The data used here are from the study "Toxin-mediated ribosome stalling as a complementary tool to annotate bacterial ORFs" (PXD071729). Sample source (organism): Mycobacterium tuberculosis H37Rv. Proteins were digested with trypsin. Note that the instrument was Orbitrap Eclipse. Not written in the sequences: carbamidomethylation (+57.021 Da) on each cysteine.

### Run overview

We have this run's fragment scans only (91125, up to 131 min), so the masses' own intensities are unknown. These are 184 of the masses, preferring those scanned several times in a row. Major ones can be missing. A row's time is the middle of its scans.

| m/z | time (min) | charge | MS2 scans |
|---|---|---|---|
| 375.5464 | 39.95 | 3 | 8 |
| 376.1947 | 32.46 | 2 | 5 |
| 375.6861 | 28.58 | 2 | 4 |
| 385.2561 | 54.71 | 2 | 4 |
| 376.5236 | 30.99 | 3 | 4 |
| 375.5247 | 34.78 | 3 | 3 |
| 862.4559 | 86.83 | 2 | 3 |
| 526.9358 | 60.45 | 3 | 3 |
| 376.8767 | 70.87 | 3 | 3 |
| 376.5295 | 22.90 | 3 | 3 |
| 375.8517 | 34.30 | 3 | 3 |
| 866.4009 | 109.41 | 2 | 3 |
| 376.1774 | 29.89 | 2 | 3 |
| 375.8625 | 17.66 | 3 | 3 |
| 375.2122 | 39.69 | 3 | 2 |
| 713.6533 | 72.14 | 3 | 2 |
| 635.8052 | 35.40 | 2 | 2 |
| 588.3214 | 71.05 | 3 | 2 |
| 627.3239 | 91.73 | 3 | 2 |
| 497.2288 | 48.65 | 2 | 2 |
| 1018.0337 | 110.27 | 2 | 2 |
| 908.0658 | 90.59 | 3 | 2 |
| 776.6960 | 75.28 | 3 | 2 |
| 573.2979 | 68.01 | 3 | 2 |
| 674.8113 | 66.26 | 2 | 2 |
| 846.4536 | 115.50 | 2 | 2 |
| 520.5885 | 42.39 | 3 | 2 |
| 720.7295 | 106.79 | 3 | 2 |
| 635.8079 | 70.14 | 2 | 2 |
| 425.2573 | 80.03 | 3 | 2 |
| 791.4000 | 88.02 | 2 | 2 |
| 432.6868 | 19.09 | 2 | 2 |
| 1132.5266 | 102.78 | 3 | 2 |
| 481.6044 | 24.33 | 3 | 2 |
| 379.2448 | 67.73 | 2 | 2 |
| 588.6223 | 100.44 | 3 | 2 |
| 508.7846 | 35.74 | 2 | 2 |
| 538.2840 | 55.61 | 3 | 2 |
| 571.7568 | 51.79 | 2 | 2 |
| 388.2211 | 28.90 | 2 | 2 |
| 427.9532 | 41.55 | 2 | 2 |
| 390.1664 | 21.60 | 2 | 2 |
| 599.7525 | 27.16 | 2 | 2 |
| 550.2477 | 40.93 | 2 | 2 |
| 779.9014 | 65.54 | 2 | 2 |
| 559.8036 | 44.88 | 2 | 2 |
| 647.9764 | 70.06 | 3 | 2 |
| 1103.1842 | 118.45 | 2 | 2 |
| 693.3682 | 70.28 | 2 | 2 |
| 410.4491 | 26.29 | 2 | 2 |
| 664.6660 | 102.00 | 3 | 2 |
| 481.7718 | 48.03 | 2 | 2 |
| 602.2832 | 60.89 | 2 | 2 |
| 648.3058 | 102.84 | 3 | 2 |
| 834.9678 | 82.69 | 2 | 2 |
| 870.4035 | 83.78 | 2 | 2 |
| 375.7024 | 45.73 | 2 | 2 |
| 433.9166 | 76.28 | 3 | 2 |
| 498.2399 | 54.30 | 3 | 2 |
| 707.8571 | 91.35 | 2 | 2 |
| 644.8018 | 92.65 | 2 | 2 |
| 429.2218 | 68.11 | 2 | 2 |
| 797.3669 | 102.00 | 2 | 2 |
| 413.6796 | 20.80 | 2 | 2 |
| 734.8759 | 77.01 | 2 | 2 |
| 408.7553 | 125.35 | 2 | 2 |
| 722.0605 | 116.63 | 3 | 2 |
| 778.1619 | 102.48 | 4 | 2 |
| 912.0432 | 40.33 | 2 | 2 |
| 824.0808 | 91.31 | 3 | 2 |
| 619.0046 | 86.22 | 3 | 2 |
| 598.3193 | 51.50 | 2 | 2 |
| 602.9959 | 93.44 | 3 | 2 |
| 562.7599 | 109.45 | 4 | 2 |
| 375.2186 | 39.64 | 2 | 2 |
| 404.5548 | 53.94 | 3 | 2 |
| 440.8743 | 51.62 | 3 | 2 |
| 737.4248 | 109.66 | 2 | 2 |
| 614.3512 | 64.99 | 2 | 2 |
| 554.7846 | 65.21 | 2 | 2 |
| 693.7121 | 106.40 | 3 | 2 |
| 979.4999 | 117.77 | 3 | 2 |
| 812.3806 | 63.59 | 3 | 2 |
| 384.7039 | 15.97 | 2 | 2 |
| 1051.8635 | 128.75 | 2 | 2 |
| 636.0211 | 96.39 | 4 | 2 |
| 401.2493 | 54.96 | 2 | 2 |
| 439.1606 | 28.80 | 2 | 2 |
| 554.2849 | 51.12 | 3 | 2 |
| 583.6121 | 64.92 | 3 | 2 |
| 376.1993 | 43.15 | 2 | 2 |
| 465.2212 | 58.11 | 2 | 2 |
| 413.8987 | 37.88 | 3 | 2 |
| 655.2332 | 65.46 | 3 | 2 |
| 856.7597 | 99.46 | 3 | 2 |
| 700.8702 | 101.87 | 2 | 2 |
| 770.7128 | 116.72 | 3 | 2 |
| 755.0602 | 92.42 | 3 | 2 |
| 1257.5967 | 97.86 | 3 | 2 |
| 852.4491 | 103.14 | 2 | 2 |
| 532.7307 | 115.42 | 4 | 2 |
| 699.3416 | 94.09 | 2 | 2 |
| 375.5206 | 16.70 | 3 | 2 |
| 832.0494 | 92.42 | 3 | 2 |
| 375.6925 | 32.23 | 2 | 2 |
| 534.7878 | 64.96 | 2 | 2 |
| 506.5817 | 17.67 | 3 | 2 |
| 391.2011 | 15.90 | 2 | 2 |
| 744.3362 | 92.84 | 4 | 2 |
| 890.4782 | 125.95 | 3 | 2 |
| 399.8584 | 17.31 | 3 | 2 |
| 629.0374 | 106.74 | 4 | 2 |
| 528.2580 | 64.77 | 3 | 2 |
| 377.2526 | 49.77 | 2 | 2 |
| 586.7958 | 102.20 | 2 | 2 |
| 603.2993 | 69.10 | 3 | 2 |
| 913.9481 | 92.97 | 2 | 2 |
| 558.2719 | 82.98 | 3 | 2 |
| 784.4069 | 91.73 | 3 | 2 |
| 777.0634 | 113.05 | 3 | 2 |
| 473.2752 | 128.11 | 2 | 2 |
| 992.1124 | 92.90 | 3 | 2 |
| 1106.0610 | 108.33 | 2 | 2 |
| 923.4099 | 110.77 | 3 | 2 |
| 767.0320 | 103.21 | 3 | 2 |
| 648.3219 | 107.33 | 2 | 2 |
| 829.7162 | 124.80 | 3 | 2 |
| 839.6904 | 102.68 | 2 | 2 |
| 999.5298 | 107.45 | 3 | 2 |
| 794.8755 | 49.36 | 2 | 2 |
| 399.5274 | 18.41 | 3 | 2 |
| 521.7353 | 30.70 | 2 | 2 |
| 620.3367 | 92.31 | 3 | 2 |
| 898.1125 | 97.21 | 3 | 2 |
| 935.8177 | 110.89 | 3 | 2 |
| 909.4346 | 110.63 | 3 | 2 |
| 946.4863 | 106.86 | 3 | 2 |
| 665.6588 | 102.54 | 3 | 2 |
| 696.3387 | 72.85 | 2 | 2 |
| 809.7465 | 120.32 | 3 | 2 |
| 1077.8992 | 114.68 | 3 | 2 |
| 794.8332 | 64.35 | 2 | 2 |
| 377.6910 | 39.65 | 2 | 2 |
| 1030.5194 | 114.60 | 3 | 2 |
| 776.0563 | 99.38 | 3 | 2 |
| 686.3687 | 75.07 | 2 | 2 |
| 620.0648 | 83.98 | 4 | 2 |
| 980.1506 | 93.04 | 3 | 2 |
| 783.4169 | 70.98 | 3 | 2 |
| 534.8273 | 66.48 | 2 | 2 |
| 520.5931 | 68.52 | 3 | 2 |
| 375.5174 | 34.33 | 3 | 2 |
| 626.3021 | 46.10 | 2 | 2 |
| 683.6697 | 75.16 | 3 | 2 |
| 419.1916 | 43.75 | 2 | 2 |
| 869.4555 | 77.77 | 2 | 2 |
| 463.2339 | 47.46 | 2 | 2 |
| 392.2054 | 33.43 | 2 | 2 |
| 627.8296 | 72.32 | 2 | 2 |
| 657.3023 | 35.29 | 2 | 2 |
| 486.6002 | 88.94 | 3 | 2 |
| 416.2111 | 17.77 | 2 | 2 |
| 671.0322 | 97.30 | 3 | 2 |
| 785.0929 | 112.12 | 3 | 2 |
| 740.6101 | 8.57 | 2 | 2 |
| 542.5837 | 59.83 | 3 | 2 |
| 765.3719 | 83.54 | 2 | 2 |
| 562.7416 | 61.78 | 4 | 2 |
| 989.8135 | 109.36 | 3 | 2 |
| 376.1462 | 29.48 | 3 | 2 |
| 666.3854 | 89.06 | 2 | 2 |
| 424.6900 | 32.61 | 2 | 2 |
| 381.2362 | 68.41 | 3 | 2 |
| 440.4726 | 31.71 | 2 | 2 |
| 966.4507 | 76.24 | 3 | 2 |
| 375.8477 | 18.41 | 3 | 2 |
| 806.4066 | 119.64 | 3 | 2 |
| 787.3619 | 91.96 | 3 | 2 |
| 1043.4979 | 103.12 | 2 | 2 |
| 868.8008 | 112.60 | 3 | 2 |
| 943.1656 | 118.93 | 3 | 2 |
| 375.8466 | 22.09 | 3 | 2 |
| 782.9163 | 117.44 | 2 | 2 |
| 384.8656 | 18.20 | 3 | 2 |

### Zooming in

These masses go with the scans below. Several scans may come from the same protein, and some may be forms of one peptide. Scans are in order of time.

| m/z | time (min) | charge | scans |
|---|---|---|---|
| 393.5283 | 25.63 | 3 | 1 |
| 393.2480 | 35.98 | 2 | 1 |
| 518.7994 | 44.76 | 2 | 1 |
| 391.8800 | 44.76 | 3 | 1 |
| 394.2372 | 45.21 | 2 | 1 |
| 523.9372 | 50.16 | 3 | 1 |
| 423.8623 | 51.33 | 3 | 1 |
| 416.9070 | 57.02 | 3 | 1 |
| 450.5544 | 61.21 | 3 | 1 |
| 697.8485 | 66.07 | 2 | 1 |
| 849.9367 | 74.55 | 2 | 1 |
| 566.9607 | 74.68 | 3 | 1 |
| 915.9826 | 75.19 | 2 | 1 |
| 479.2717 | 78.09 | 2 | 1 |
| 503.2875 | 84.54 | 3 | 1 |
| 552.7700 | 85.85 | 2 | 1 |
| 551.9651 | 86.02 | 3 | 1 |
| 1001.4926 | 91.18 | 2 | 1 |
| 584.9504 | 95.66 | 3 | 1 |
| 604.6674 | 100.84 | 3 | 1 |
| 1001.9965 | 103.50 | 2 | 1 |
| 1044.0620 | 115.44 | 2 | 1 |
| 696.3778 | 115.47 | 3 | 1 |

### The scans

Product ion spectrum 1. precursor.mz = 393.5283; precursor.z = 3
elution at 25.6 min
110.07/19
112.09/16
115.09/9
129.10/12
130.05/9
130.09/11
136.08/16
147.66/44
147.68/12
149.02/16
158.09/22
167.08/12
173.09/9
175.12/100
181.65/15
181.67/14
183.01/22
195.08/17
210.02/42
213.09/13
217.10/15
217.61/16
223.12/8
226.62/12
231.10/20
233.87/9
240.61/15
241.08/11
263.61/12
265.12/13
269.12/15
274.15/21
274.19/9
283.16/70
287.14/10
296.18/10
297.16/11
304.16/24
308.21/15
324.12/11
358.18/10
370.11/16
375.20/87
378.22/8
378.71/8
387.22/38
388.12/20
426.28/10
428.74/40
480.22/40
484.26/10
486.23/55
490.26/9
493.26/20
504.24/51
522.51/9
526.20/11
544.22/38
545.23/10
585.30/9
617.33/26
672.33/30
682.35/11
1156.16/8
Best hit: no peptide assigned

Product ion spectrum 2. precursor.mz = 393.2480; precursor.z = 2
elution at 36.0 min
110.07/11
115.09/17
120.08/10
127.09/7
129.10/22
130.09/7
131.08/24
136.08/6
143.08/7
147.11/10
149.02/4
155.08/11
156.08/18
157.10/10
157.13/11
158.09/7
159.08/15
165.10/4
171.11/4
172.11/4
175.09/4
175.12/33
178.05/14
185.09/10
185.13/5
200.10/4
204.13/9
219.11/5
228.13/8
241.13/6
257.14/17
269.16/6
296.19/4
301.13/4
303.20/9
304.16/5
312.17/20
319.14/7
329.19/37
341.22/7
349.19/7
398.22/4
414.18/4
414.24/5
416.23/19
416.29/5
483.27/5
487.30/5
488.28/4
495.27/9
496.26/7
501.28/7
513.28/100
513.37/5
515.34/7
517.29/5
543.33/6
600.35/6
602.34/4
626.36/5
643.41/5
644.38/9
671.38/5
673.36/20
Best hit: AAGAVIVGK
Assignment confidence: fairly high, 90%
Peak labels: y1 (147.11), y2 (204.13), y3 (303.20), y4 (416.29), y7 (643.41), b2 (143.08), b3 (200.10), y1-H2O (129.10), y1-NH3 (130.09), a2 (115.09), a3 (172.11)

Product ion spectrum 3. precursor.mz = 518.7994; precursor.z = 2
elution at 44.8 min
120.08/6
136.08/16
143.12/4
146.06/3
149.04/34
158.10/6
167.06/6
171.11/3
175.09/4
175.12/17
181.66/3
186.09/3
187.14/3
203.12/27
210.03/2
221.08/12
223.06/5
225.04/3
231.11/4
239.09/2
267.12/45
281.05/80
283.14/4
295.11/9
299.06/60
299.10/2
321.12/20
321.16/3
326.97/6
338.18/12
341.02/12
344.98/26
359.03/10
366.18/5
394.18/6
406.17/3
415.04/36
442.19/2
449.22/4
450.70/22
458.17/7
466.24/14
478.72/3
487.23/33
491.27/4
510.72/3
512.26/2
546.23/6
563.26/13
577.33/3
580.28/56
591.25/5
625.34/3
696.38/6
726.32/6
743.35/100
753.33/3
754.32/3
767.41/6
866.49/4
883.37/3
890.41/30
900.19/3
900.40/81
Best hit: AVVAALAEHR
Assignment confidence: fairly high, 90%
Peak labels: y1 (175.12), y4 (512.26), y5 (625.34), y6 (696.38), y7 (767.41), y8 (866.49), b2 (171.11), y1-NH3 (158.10), a2 (143.12)

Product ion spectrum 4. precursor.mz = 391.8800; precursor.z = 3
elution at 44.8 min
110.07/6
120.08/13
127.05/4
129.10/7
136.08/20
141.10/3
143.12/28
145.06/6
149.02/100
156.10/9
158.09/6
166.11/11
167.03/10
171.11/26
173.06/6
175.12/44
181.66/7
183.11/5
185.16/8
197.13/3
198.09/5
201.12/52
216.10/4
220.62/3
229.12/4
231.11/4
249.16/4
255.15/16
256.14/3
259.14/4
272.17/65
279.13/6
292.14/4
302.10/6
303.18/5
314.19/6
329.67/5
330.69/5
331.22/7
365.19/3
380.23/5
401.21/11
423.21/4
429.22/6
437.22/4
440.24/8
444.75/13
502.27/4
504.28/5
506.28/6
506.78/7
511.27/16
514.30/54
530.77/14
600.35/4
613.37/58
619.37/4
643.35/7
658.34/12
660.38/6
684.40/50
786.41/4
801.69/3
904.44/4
Best hit: LGDEVTLDRR
Assignment confidence: high, 99%
Peak labels: y1 (175.12), y2 (331.22), y2²⁺ (166.11), y5 (660.38), y5²⁺ (330.69), y6²⁺ (380.23), y7²⁺ (444.75), y8²⁺ (502.27), y9²⁺ (530.77), b2 (171.11), y1-NH3 (158.09), y2-NH3 (314.19), y3-NH3 (429.22), y5-NH3 (643.35), a2 (143.12), int GDE (302.10)
Likely also present: DIASGAFAHQR (3+, m/z 391.53): b2 (229.12), y2 (303.18), y3 (440.24), y4 (511.27), y5 (658.34), y7 (786.41)

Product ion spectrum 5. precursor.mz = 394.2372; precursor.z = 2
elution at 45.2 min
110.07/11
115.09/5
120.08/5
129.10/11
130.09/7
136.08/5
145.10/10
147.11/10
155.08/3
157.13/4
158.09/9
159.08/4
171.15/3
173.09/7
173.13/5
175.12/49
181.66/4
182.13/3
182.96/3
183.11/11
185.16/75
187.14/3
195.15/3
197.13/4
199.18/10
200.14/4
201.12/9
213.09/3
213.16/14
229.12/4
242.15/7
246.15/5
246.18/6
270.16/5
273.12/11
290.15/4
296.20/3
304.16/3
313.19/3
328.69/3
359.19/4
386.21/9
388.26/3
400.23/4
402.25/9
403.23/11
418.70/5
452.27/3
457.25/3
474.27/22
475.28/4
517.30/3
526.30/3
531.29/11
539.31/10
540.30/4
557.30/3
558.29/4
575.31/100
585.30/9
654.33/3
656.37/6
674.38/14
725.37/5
Best hit: LVTALDR
Assignment confidence: high, 99%
Peak labels: y1 (175.12), y2 (290.15), y3 (403.23), y4 (474.27), y5 (575.31), y6 (674.38), b2 (213.16), y1-NH3 (158.09), y2-NH3 (273.12), y3-NH3 (386.21), y4-NH3 (457.25), y5-H2O (557.30), y5-NH3 (558.29), y6-H2O (656.37), y6-H2O²⁺ (328.69), b2-H2O (195.15), b3-H2O (296.20), a2 (185.16), int TA-CO (145.10), int TA-H2O (155.08), int TA (173.09), int VT-CO (173.13), int VT-H2O (183.11), int VT (201.12), int LD (229.12)
Likely also present: LLVEADHGAVR (3+, m/z 393.89): y4 (402.25), y5 (539.31), y6 (654.33), y7 (725.37)

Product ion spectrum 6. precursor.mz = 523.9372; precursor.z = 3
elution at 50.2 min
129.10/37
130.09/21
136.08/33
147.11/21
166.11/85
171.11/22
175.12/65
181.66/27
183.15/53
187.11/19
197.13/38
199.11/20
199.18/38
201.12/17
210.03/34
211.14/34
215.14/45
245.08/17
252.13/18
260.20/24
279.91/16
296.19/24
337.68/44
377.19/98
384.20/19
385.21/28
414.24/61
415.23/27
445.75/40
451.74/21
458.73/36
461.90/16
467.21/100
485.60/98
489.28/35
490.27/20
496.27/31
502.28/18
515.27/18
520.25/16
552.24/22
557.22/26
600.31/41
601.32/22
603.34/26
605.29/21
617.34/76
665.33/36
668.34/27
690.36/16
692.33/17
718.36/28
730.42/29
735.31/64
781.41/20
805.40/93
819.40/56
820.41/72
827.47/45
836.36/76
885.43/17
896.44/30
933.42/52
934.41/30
Best hit: DVRPAELDEVDRR
Assignment confidence: high, 98%
Peak labels: y1 (175.12), y2²⁺ (166.11), y5²⁺ (337.68), y7²⁺ (451.74), y10²⁺ (600.31), y12³⁺ (485.60), b6 (668.34), b7 (781.41), b8 (896.44), y7-NH3 (885.43), a2 (187.11)

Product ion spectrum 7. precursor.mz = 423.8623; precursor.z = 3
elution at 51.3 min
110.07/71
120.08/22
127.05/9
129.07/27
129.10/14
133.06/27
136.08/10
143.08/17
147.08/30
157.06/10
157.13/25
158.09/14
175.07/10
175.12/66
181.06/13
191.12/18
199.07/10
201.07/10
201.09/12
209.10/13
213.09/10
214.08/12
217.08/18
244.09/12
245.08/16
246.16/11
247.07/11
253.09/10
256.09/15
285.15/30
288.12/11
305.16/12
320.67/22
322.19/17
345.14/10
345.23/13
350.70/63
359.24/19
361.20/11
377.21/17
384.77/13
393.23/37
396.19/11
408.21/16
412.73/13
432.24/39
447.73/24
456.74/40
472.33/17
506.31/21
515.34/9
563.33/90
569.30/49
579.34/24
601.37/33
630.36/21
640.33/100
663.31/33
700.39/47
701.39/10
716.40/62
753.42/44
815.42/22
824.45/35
Best hit: VNACM[Oxidation]DGFLAR
Assignment confidence: high, 99%
Peak labels: y1 (175.12), y2 (246.16), y3 (359.24), y4 (506.31), y5 (563.33), y1-NH3 (158.09), F immonium (120.08)

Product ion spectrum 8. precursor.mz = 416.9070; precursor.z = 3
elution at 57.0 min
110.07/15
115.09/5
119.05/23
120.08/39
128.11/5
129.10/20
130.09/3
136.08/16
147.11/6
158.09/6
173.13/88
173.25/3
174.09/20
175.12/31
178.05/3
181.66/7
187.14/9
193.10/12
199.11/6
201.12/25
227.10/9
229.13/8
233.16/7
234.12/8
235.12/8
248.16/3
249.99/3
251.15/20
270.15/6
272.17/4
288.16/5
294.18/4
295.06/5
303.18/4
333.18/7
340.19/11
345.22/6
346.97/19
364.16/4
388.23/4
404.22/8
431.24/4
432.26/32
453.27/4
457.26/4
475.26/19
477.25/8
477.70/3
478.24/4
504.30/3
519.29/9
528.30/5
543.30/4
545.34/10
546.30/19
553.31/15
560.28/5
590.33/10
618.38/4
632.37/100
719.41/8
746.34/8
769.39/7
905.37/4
Best hit: LHPEILAATQR
Assignment confidence: high, 99%
Peak labels: y1 (175.12), y2 (303.18), y3 (404.22), y4 (475.26), y5 (546.30), b2 (251.15), b4 (477.25), b5 (590.33), y1-NH3 (158.09), y4-H2O (457.26), y4-H2O²⁺ (229.13), y5-H2O (528.30), H immonium (110.07)

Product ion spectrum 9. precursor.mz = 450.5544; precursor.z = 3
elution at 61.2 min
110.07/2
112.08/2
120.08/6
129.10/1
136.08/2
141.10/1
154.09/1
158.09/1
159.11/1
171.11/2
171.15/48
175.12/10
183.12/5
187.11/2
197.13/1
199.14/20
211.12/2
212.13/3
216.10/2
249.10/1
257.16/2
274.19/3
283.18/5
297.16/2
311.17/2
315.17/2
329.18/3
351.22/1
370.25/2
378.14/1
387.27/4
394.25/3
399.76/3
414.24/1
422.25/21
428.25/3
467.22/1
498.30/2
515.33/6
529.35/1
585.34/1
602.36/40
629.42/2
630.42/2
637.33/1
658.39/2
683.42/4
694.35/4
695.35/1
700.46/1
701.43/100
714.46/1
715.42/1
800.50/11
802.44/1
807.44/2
Best hit: FEEHLGGIYER
Assignment confidence: fairly high, 90%
Peak labels: y1 (175.12), y3 (467.22), y5 (637.33), y6 (694.35), y7 (807.44), y1-NH3 (158.09), H immonium (110.07), F immonium (120.08), Y immonium (136.08)
Likely also present: VVVSQLVR (2+, m/z 450.29): b2 (199.14), y2 (274.19), y3 (387.27), y4 (515.33), y5 (602.36), y6 (701.43), y7 (800.50)

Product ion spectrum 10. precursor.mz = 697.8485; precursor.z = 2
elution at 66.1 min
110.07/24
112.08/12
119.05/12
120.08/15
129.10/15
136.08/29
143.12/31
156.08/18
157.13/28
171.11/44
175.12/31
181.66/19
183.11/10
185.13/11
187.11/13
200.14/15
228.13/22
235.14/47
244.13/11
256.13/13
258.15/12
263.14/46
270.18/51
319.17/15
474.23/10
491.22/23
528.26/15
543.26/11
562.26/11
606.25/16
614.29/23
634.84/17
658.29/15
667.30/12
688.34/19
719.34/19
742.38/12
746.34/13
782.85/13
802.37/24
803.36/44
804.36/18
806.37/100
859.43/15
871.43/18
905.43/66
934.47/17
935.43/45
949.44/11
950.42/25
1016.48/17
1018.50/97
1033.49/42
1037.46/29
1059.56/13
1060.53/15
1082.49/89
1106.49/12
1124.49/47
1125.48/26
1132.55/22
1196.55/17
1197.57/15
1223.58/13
Best hit: VYVQVSLDGDGSR
Assignment confidence: high, 99%
Peak labels: y1 (175.12), y3 (319.17), y5 (491.22), y6 (606.25), y7 (719.34), y8 (806.37), y9 (905.43), y10 (1033.49), y11 (1132.55), b2 (263.14), y10-NH3 (1016.48), a2 (235.14), Y immonium (136.08)

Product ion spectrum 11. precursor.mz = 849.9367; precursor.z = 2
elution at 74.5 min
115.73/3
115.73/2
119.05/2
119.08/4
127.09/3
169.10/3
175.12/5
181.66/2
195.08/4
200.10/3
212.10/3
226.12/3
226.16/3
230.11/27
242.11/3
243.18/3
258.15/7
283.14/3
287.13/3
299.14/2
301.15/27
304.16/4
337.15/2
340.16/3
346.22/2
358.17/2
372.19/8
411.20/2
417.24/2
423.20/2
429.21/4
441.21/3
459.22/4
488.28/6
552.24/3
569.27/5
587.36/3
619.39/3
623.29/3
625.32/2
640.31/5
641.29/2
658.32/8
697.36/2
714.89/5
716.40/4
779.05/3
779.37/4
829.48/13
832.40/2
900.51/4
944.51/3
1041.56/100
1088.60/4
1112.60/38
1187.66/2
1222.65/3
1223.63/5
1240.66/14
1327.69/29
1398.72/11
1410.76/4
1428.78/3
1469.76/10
Best hit: TQAASQAPDLEVAIER
Assignment confidence: high, 99%
Peak labels: y1 (175.12), y2 (304.16), y3 (417.24), y4 (488.28), y5 (587.36), y6 (716.40), y7 (829.48), y8 (944.51), y9 (1041.56), y10 (1112.60), y11 (1240.66), y12 (1327.69), y13 (1398.72), y14 (1469.76), b2 (230.11), b3 (301.15), b4 (372.19), b5 (459.22), b7 (658.32), y2-NH3 (287.13), y11-H2O (1222.65), y11-NH3 (1223.63), b2-H2O (212.10), b3-H2O (283.14), b5-H2O (441.21), b6-H2O (569.27), b7-H2O (640.31), b7-NH3 (641.29), int AP (169.10), int QA (200.10), int QAAS (358.17), int PDLEVA (625.32)

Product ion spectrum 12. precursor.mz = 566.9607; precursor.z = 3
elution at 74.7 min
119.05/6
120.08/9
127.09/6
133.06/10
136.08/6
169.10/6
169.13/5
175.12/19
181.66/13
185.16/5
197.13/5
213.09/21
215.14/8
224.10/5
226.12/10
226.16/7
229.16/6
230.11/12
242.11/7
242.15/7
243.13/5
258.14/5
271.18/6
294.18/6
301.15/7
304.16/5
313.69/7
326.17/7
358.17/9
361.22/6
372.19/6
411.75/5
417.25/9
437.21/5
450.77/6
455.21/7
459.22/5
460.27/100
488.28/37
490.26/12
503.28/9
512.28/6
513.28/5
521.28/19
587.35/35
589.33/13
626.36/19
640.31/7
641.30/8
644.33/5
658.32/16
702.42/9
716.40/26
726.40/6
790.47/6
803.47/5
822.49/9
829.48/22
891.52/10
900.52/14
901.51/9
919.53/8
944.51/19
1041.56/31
The same neutral mass as scan 11, at another charge and at about the same time. Shared peaks include that scan's y2, y3, y4, y5, y6, y7, y8 and y9.
Best hit: TQAASQAPDLEVAIER
Assignment confidence: high, 99%
Peak labels: y1 (175.12), y2 (304.16), y3 (417.25), y4 (488.28), y5 (587.35), y5²⁺ (294.18), y6 (716.40), y7 (829.48), y8 (944.51), y9 (1041.56), y9²⁺ (521.28), b2 (230.11), b3 (301.15), b4 (372.19), b5 (459.22), b7 (658.32), y9-H2O²⁺ (512.28), b2-NH3 (213.09), b7-H2O (640.31), int AP (169.10), int LE-CO (215.14), int LE (243.13), int PDL (326.17), int QAAS (358.17), int PDLE (455.21)

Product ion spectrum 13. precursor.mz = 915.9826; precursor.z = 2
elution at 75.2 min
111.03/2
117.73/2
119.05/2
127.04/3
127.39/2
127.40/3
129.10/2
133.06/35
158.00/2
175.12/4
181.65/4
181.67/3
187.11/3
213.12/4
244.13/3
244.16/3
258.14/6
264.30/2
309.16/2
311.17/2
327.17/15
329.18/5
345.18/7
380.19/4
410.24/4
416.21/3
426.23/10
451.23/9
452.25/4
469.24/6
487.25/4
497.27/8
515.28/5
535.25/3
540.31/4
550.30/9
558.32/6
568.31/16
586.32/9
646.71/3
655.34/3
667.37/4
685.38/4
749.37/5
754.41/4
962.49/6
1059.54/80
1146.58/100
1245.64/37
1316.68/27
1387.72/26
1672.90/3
Best hit: TGVSVAAVSPGGVTLSSGER
Assignment confidence: high, 99%
Peak labels: y1 (175.12), y5 (535.25), y7 (749.37), y10 (962.49), y11 (1059.54), y12 (1146.58), y13 (1245.64), y14 (1316.68), y15 (1387.72), y18 (1672.90), b3 (258.14), b4 (345.18), b6 (515.28), b7 (586.32), b8 (685.38), b4-H2O (327.17), b5-H2O (426.23), b6-H2O (497.27), b7-H2O (568.31), b8-H2O (667.37), b9-H2O (754.41), a7 (558.32), int VS (187.11), int GVS (244.13), int PGGV (311.17), int SVAA (329.18)

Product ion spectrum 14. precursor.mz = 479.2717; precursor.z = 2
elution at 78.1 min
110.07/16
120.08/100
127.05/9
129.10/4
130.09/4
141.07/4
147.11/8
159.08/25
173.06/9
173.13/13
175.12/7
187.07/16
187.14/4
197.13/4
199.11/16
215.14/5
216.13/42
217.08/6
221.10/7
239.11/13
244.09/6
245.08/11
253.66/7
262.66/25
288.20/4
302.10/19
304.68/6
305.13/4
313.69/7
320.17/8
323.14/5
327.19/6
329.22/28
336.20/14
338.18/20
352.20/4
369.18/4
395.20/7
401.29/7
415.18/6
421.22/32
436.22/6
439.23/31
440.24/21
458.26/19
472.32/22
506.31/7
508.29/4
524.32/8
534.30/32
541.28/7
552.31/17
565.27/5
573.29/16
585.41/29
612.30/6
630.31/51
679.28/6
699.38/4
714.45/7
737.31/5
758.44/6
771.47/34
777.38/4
Best hit: DAGELALLR
Assignment confidence: high, 99%
Peak labels: y1 (175.12), y2 (288.20), y3 (401.29), y4 (472.32), y5 (585.41), y6 (714.45), y7 (771.47), b2 (187.07), b3 (244.09), a2 (159.08)

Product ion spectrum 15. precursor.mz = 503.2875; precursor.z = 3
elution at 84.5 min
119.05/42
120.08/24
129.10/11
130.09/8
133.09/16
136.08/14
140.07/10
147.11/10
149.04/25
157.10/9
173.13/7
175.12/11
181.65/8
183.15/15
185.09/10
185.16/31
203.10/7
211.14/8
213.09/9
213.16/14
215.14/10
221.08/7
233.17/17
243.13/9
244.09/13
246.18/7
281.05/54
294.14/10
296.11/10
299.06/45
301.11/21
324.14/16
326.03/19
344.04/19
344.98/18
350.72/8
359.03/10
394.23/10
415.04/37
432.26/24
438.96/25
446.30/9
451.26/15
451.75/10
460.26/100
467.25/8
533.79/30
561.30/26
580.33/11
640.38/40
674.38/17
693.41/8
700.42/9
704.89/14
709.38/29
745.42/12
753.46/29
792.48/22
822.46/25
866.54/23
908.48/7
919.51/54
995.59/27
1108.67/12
Best hit: VGDQLELLGHTVVK
Assignment confidence: high, 99%
Peak labels: y1 (147.11), y2 (246.18), y3²⁺ (173.13), y4 (446.30), y6 (640.38), y7 (753.46), y8 (866.54), y9 (995.59), y10 (1108.67), y12³⁺ (451.26), y13²⁺ (704.89), b2 (157.10), y1-NH3 (130.09), y4-NH3²⁺ (215.14), b9-NH3 (908.48), a2 (129.10)

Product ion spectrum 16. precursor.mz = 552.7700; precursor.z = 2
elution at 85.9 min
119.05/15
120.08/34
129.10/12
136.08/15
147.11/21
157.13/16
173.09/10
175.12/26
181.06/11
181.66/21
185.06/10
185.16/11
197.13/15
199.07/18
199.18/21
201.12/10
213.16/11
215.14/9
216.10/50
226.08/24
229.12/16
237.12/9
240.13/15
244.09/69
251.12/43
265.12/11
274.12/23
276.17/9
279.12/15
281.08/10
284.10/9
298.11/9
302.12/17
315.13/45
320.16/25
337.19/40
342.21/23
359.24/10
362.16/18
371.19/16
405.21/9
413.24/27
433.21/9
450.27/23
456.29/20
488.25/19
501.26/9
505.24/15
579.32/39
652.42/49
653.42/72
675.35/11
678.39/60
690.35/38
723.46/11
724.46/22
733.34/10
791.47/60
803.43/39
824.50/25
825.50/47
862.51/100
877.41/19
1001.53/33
Best hit: DWLSEDLAR
Assignment confidence: fairly high, 90%
Peak labels: y1 (175.12), y3 (359.24), y6 (690.35), y7 (803.43), b2 (302.12), b2-H2O (284.10), a2 (274.12)

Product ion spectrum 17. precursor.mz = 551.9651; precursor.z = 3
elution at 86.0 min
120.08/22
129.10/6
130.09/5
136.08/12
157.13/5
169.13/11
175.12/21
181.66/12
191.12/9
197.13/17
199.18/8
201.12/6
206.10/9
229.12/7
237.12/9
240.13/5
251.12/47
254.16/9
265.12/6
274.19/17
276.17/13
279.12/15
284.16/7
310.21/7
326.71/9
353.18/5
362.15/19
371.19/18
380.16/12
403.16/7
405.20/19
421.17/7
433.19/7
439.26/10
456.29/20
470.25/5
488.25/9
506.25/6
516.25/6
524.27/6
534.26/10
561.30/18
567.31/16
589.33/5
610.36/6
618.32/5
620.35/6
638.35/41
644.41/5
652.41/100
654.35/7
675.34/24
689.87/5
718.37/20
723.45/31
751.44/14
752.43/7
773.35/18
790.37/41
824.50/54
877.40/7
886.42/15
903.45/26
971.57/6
Best hit: PVIEQALLDNGVETR
Assignment confidence: high, 99%
Peak labels: y1 (175.12), y2 (276.17), y5 (561.30), y6 (675.34), y7 (790.37), y8 (903.45), b2 (197.13), b3 (310.21), b4 (439.26), b5 (567.31), b6 (638.35), b7 (751.44), y7-NH3 (773.35), y8-NH3 (886.42), a2 (169.13), int IEQ-H2O (353.18), int IEQ (371.19)

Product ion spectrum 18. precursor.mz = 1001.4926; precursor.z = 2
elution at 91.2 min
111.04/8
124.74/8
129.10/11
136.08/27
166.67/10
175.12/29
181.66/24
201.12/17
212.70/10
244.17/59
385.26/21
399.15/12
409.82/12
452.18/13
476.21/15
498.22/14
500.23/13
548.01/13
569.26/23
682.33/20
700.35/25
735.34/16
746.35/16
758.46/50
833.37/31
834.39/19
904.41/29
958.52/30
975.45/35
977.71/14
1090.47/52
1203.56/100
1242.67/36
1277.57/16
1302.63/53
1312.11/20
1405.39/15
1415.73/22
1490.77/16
Best hit: TVEDAALVLDAASGNVEGDR
Assignment confidence: high, 99%
Peak labels: y1 (175.12), y4 (476.21), y7 (746.35), y8 (833.37), y9 (904.41), y10 (975.45), y11 (1090.47), y12 (1203.56), y13 (1302.63), y14 (1415.73), b2 (201.12), b7 (700.35), b5-H2O (498.22), b6-H2O (569.26), b7-H2O (682.33)

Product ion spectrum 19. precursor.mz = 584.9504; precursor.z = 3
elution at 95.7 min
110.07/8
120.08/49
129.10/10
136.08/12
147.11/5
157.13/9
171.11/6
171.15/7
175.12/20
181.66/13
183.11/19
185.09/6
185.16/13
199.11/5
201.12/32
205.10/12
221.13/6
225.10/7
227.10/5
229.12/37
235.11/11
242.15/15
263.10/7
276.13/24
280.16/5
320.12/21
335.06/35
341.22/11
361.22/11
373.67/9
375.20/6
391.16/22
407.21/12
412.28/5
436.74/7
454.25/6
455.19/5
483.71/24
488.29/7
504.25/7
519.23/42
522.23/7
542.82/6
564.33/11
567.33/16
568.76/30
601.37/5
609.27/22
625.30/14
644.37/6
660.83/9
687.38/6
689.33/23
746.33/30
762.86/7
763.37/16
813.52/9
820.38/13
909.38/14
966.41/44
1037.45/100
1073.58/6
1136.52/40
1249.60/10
Best hit: IDFGALVAGYHSDMTR
Assignment confidence: high, 99%
Peak labels: y1 (175.12), y3 (407.21), y4 (522.23), y5 (609.27), y6 (746.33), y6²⁺ (373.67), y7 (909.38), y7²⁺ (455.19), y8 (966.41), y8²⁺ (483.71), y9 (1037.45), y9²⁺ (519.23), y10 (1136.52), y10²⁺ (568.76), y11 (1249.60), y11²⁺ (625.30), y12²⁺ (660.83), y13²⁺ (689.33), y14²⁺ (762.86), y15²⁺ (820.38), b2 (229.12), b5 (504.25), a2 (201.12), int VA (171.11), int FG (205.10), int HS (225.10), int DF-CO (235.11), int GAL (242.15), int DF (263.10), int FGA (276.13), int DFG (320.12), int GALV (341.22), int DFGA (391.16), H immonium (110.07), F immonium (120.08), Y immonium (136.08)

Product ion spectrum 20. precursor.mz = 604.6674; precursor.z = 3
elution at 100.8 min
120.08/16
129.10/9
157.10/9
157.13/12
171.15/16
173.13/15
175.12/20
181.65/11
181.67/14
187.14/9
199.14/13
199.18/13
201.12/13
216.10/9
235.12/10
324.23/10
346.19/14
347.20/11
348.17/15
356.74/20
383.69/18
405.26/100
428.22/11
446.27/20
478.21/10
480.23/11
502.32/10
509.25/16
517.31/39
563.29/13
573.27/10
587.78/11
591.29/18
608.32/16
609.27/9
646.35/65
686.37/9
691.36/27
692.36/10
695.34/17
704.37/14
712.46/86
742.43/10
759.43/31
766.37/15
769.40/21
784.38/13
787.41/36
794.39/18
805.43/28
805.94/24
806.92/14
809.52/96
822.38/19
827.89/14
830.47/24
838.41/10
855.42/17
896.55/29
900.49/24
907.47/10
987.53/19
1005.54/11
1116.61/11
Best hit: VVPESLAGASAAIEAVTAR
Assignment confidence: high, 99%
Peak labels: y1 (175.12), y3 (347.20), y4 (446.27), y5 (517.31), y6 (646.35), y7 (759.43), y8 (830.47), y12 (1116.61), b2 (199.14), a2 (171.15)
Likely also present: ENPHILTLSPPILLEK (3+, m/z 605.35): b4 (478.21), y4 (502.32), b5 (591.29), b6 (704.37), y6 (712.46), b7 (805.43), y7 (809.52), y8 (896.55), b9 (1005.54)

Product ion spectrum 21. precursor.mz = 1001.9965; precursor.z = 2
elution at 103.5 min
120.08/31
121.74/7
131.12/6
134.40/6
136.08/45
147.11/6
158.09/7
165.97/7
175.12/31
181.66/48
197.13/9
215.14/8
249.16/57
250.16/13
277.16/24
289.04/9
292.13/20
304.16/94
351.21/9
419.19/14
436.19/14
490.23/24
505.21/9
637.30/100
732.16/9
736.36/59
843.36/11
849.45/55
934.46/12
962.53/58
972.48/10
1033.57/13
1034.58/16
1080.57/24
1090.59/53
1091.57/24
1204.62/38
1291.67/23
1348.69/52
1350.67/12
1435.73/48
Best hit: YLSGFSGSNGALLVFADER
Assignment confidence: high, 99%
Peak labels: y1 (175.12), y2 (304.16), y3 (419.19), y4 (490.23), y5 (637.30), y6 (736.36), y7 (849.45), y8 (962.53), y9 (1033.57), y10 (1090.59), y11 (1204.62), y12 (1291.67), y13 (1348.69), y14 (1435.73), b2 (277.16), y1-NH3 (158.09), a2 (249.16), int SGF (292.13), F immonium (120.08), Y immonium (136.08), y9+i (1034.58)

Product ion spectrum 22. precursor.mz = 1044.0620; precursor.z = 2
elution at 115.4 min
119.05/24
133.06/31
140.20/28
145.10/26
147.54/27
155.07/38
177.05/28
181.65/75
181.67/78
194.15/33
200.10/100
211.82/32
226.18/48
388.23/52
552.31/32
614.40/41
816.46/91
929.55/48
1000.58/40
Best hit: AQIAASGLDAM[Oxidation]LISDLINVR
Assignment confidence: fairly high, 90%
Peak labels: y3 (388.23), y5 (614.40), y7 (816.46), y8 (929.55), b2 (200.10)

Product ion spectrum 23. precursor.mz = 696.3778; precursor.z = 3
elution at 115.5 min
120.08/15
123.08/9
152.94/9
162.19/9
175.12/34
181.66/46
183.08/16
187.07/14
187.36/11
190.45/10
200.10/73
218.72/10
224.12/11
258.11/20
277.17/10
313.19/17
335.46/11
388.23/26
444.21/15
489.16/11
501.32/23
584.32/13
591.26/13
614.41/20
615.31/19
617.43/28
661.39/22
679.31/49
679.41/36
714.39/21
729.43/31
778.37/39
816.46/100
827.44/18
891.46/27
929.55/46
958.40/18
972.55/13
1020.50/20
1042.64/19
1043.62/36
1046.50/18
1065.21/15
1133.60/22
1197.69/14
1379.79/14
Same neutral mass as scan 22, at another charge and at about the same time. The peaks in common include that scan's b2, y3, y5, y7 and y8.
Best hit: AQIAASGLDAM[Oxidation]LISDLINVR
Assignment confidence: high, 99%
Peak labels: y1 (175.12), y3 (388.23), y4 (501.32), y5 (614.41), y6 (729.43), y7 (816.46), y8 (929.55), y9 (1042.64), b2 (200.10), b3 (313.19), b2-NH3 (183.08)

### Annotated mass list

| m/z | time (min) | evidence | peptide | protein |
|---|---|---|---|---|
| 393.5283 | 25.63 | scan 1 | unlabelled | - |
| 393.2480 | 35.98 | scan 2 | AAGAVIVGK | amiA2 |
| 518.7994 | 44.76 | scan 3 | AVVAALAEHR | Rv2148c |
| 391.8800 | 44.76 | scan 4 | LGDEVTLDRR | amiA2 |
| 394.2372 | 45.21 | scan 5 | LVTALDR | Rv2148c |
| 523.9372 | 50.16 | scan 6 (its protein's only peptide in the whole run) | DVRPAELDEVDRR | aldR (rests on one peptide) |
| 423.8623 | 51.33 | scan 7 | VNACM[Oxidation]DGFLAR | Rv1509 |
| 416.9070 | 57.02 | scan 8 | LHPEILAATQR | amiA2 |
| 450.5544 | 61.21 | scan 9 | FEEHLGGIYER | Probable transcriptional regulator (O08377) |
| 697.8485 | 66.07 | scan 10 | VYVQVSLDGDGSR | Rv2148c |
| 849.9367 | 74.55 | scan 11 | TQAASQAPDLEVAIER | pepQ |
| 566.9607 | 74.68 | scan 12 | TQAASQAPDLEVAIER | pepQ |
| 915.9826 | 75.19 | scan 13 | TGVSVAAVSPGGVTLSSGER | Rv1812c (or a close relative) |
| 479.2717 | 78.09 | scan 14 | DAGELALLR | pepQ |
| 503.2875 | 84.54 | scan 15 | VGDQLELLGHTVVK | amiA2 |
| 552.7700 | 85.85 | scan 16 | DWLSEDLAR | Rv1509 |
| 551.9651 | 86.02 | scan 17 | PVIEQALLDNGVETR | Rv1812c (or a close relative) |
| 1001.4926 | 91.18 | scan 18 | TVEDAALVLDAASGNVEGDR | amiA2 |
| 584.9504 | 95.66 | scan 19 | IDFGALVAGYHSDMTR | pepQ |
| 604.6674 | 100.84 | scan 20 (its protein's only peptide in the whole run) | VVPESLAGASAAIEAVTAR | PE15 (rests on one peptide) |
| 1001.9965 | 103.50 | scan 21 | YLSGFSGSNGALLVFADER | pepQ |
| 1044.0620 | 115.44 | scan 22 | AQIAASGLDAM[Oxidation]LISDLINVR | pepQ |
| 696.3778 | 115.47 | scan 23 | AQIAASGLDAM[Oxidation]LISDLINVR | pepQ |

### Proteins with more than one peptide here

- Scans 2, 4, 8, 15 and 18: 5 peptides of Putative amidase AmiA2 (amiA2, P9WQ99). These scans cover residues 126-134, 232-251, 287-311 and 339-348 of its 484 residues.
- Scans 3, 5 and 10: 3 peptides of Pyridoxal phosphate homeostasis protein (Rv2148c, P9WFQ7). These scans cover residues 126-142 and 149-161 of its 258 residues.
- Scans 7 and 16: 2 peptides of Uncharacterized protein Rv1509 (Rv1509, P9WLW3). These scans cover residues 11-21 and 49-57 of its 293 residues.
- Scans 11, 12, 14, 19, 21, 22 and 23: 5 peptides of Probable cytoplasmic peptidase PepQ (pepQ, I6YDN6). These scans cover residues 12-50, 62-77, 136-144 and 220-235 of its 372 residues.
- Scans 13 and 17: 2 peptides of NADH dehydrogenase-like protein Rv1812c (Rv1812c, P9WJJ1). These scans cover residues 206-240 of its 400 residues. Each could also come from a close relative.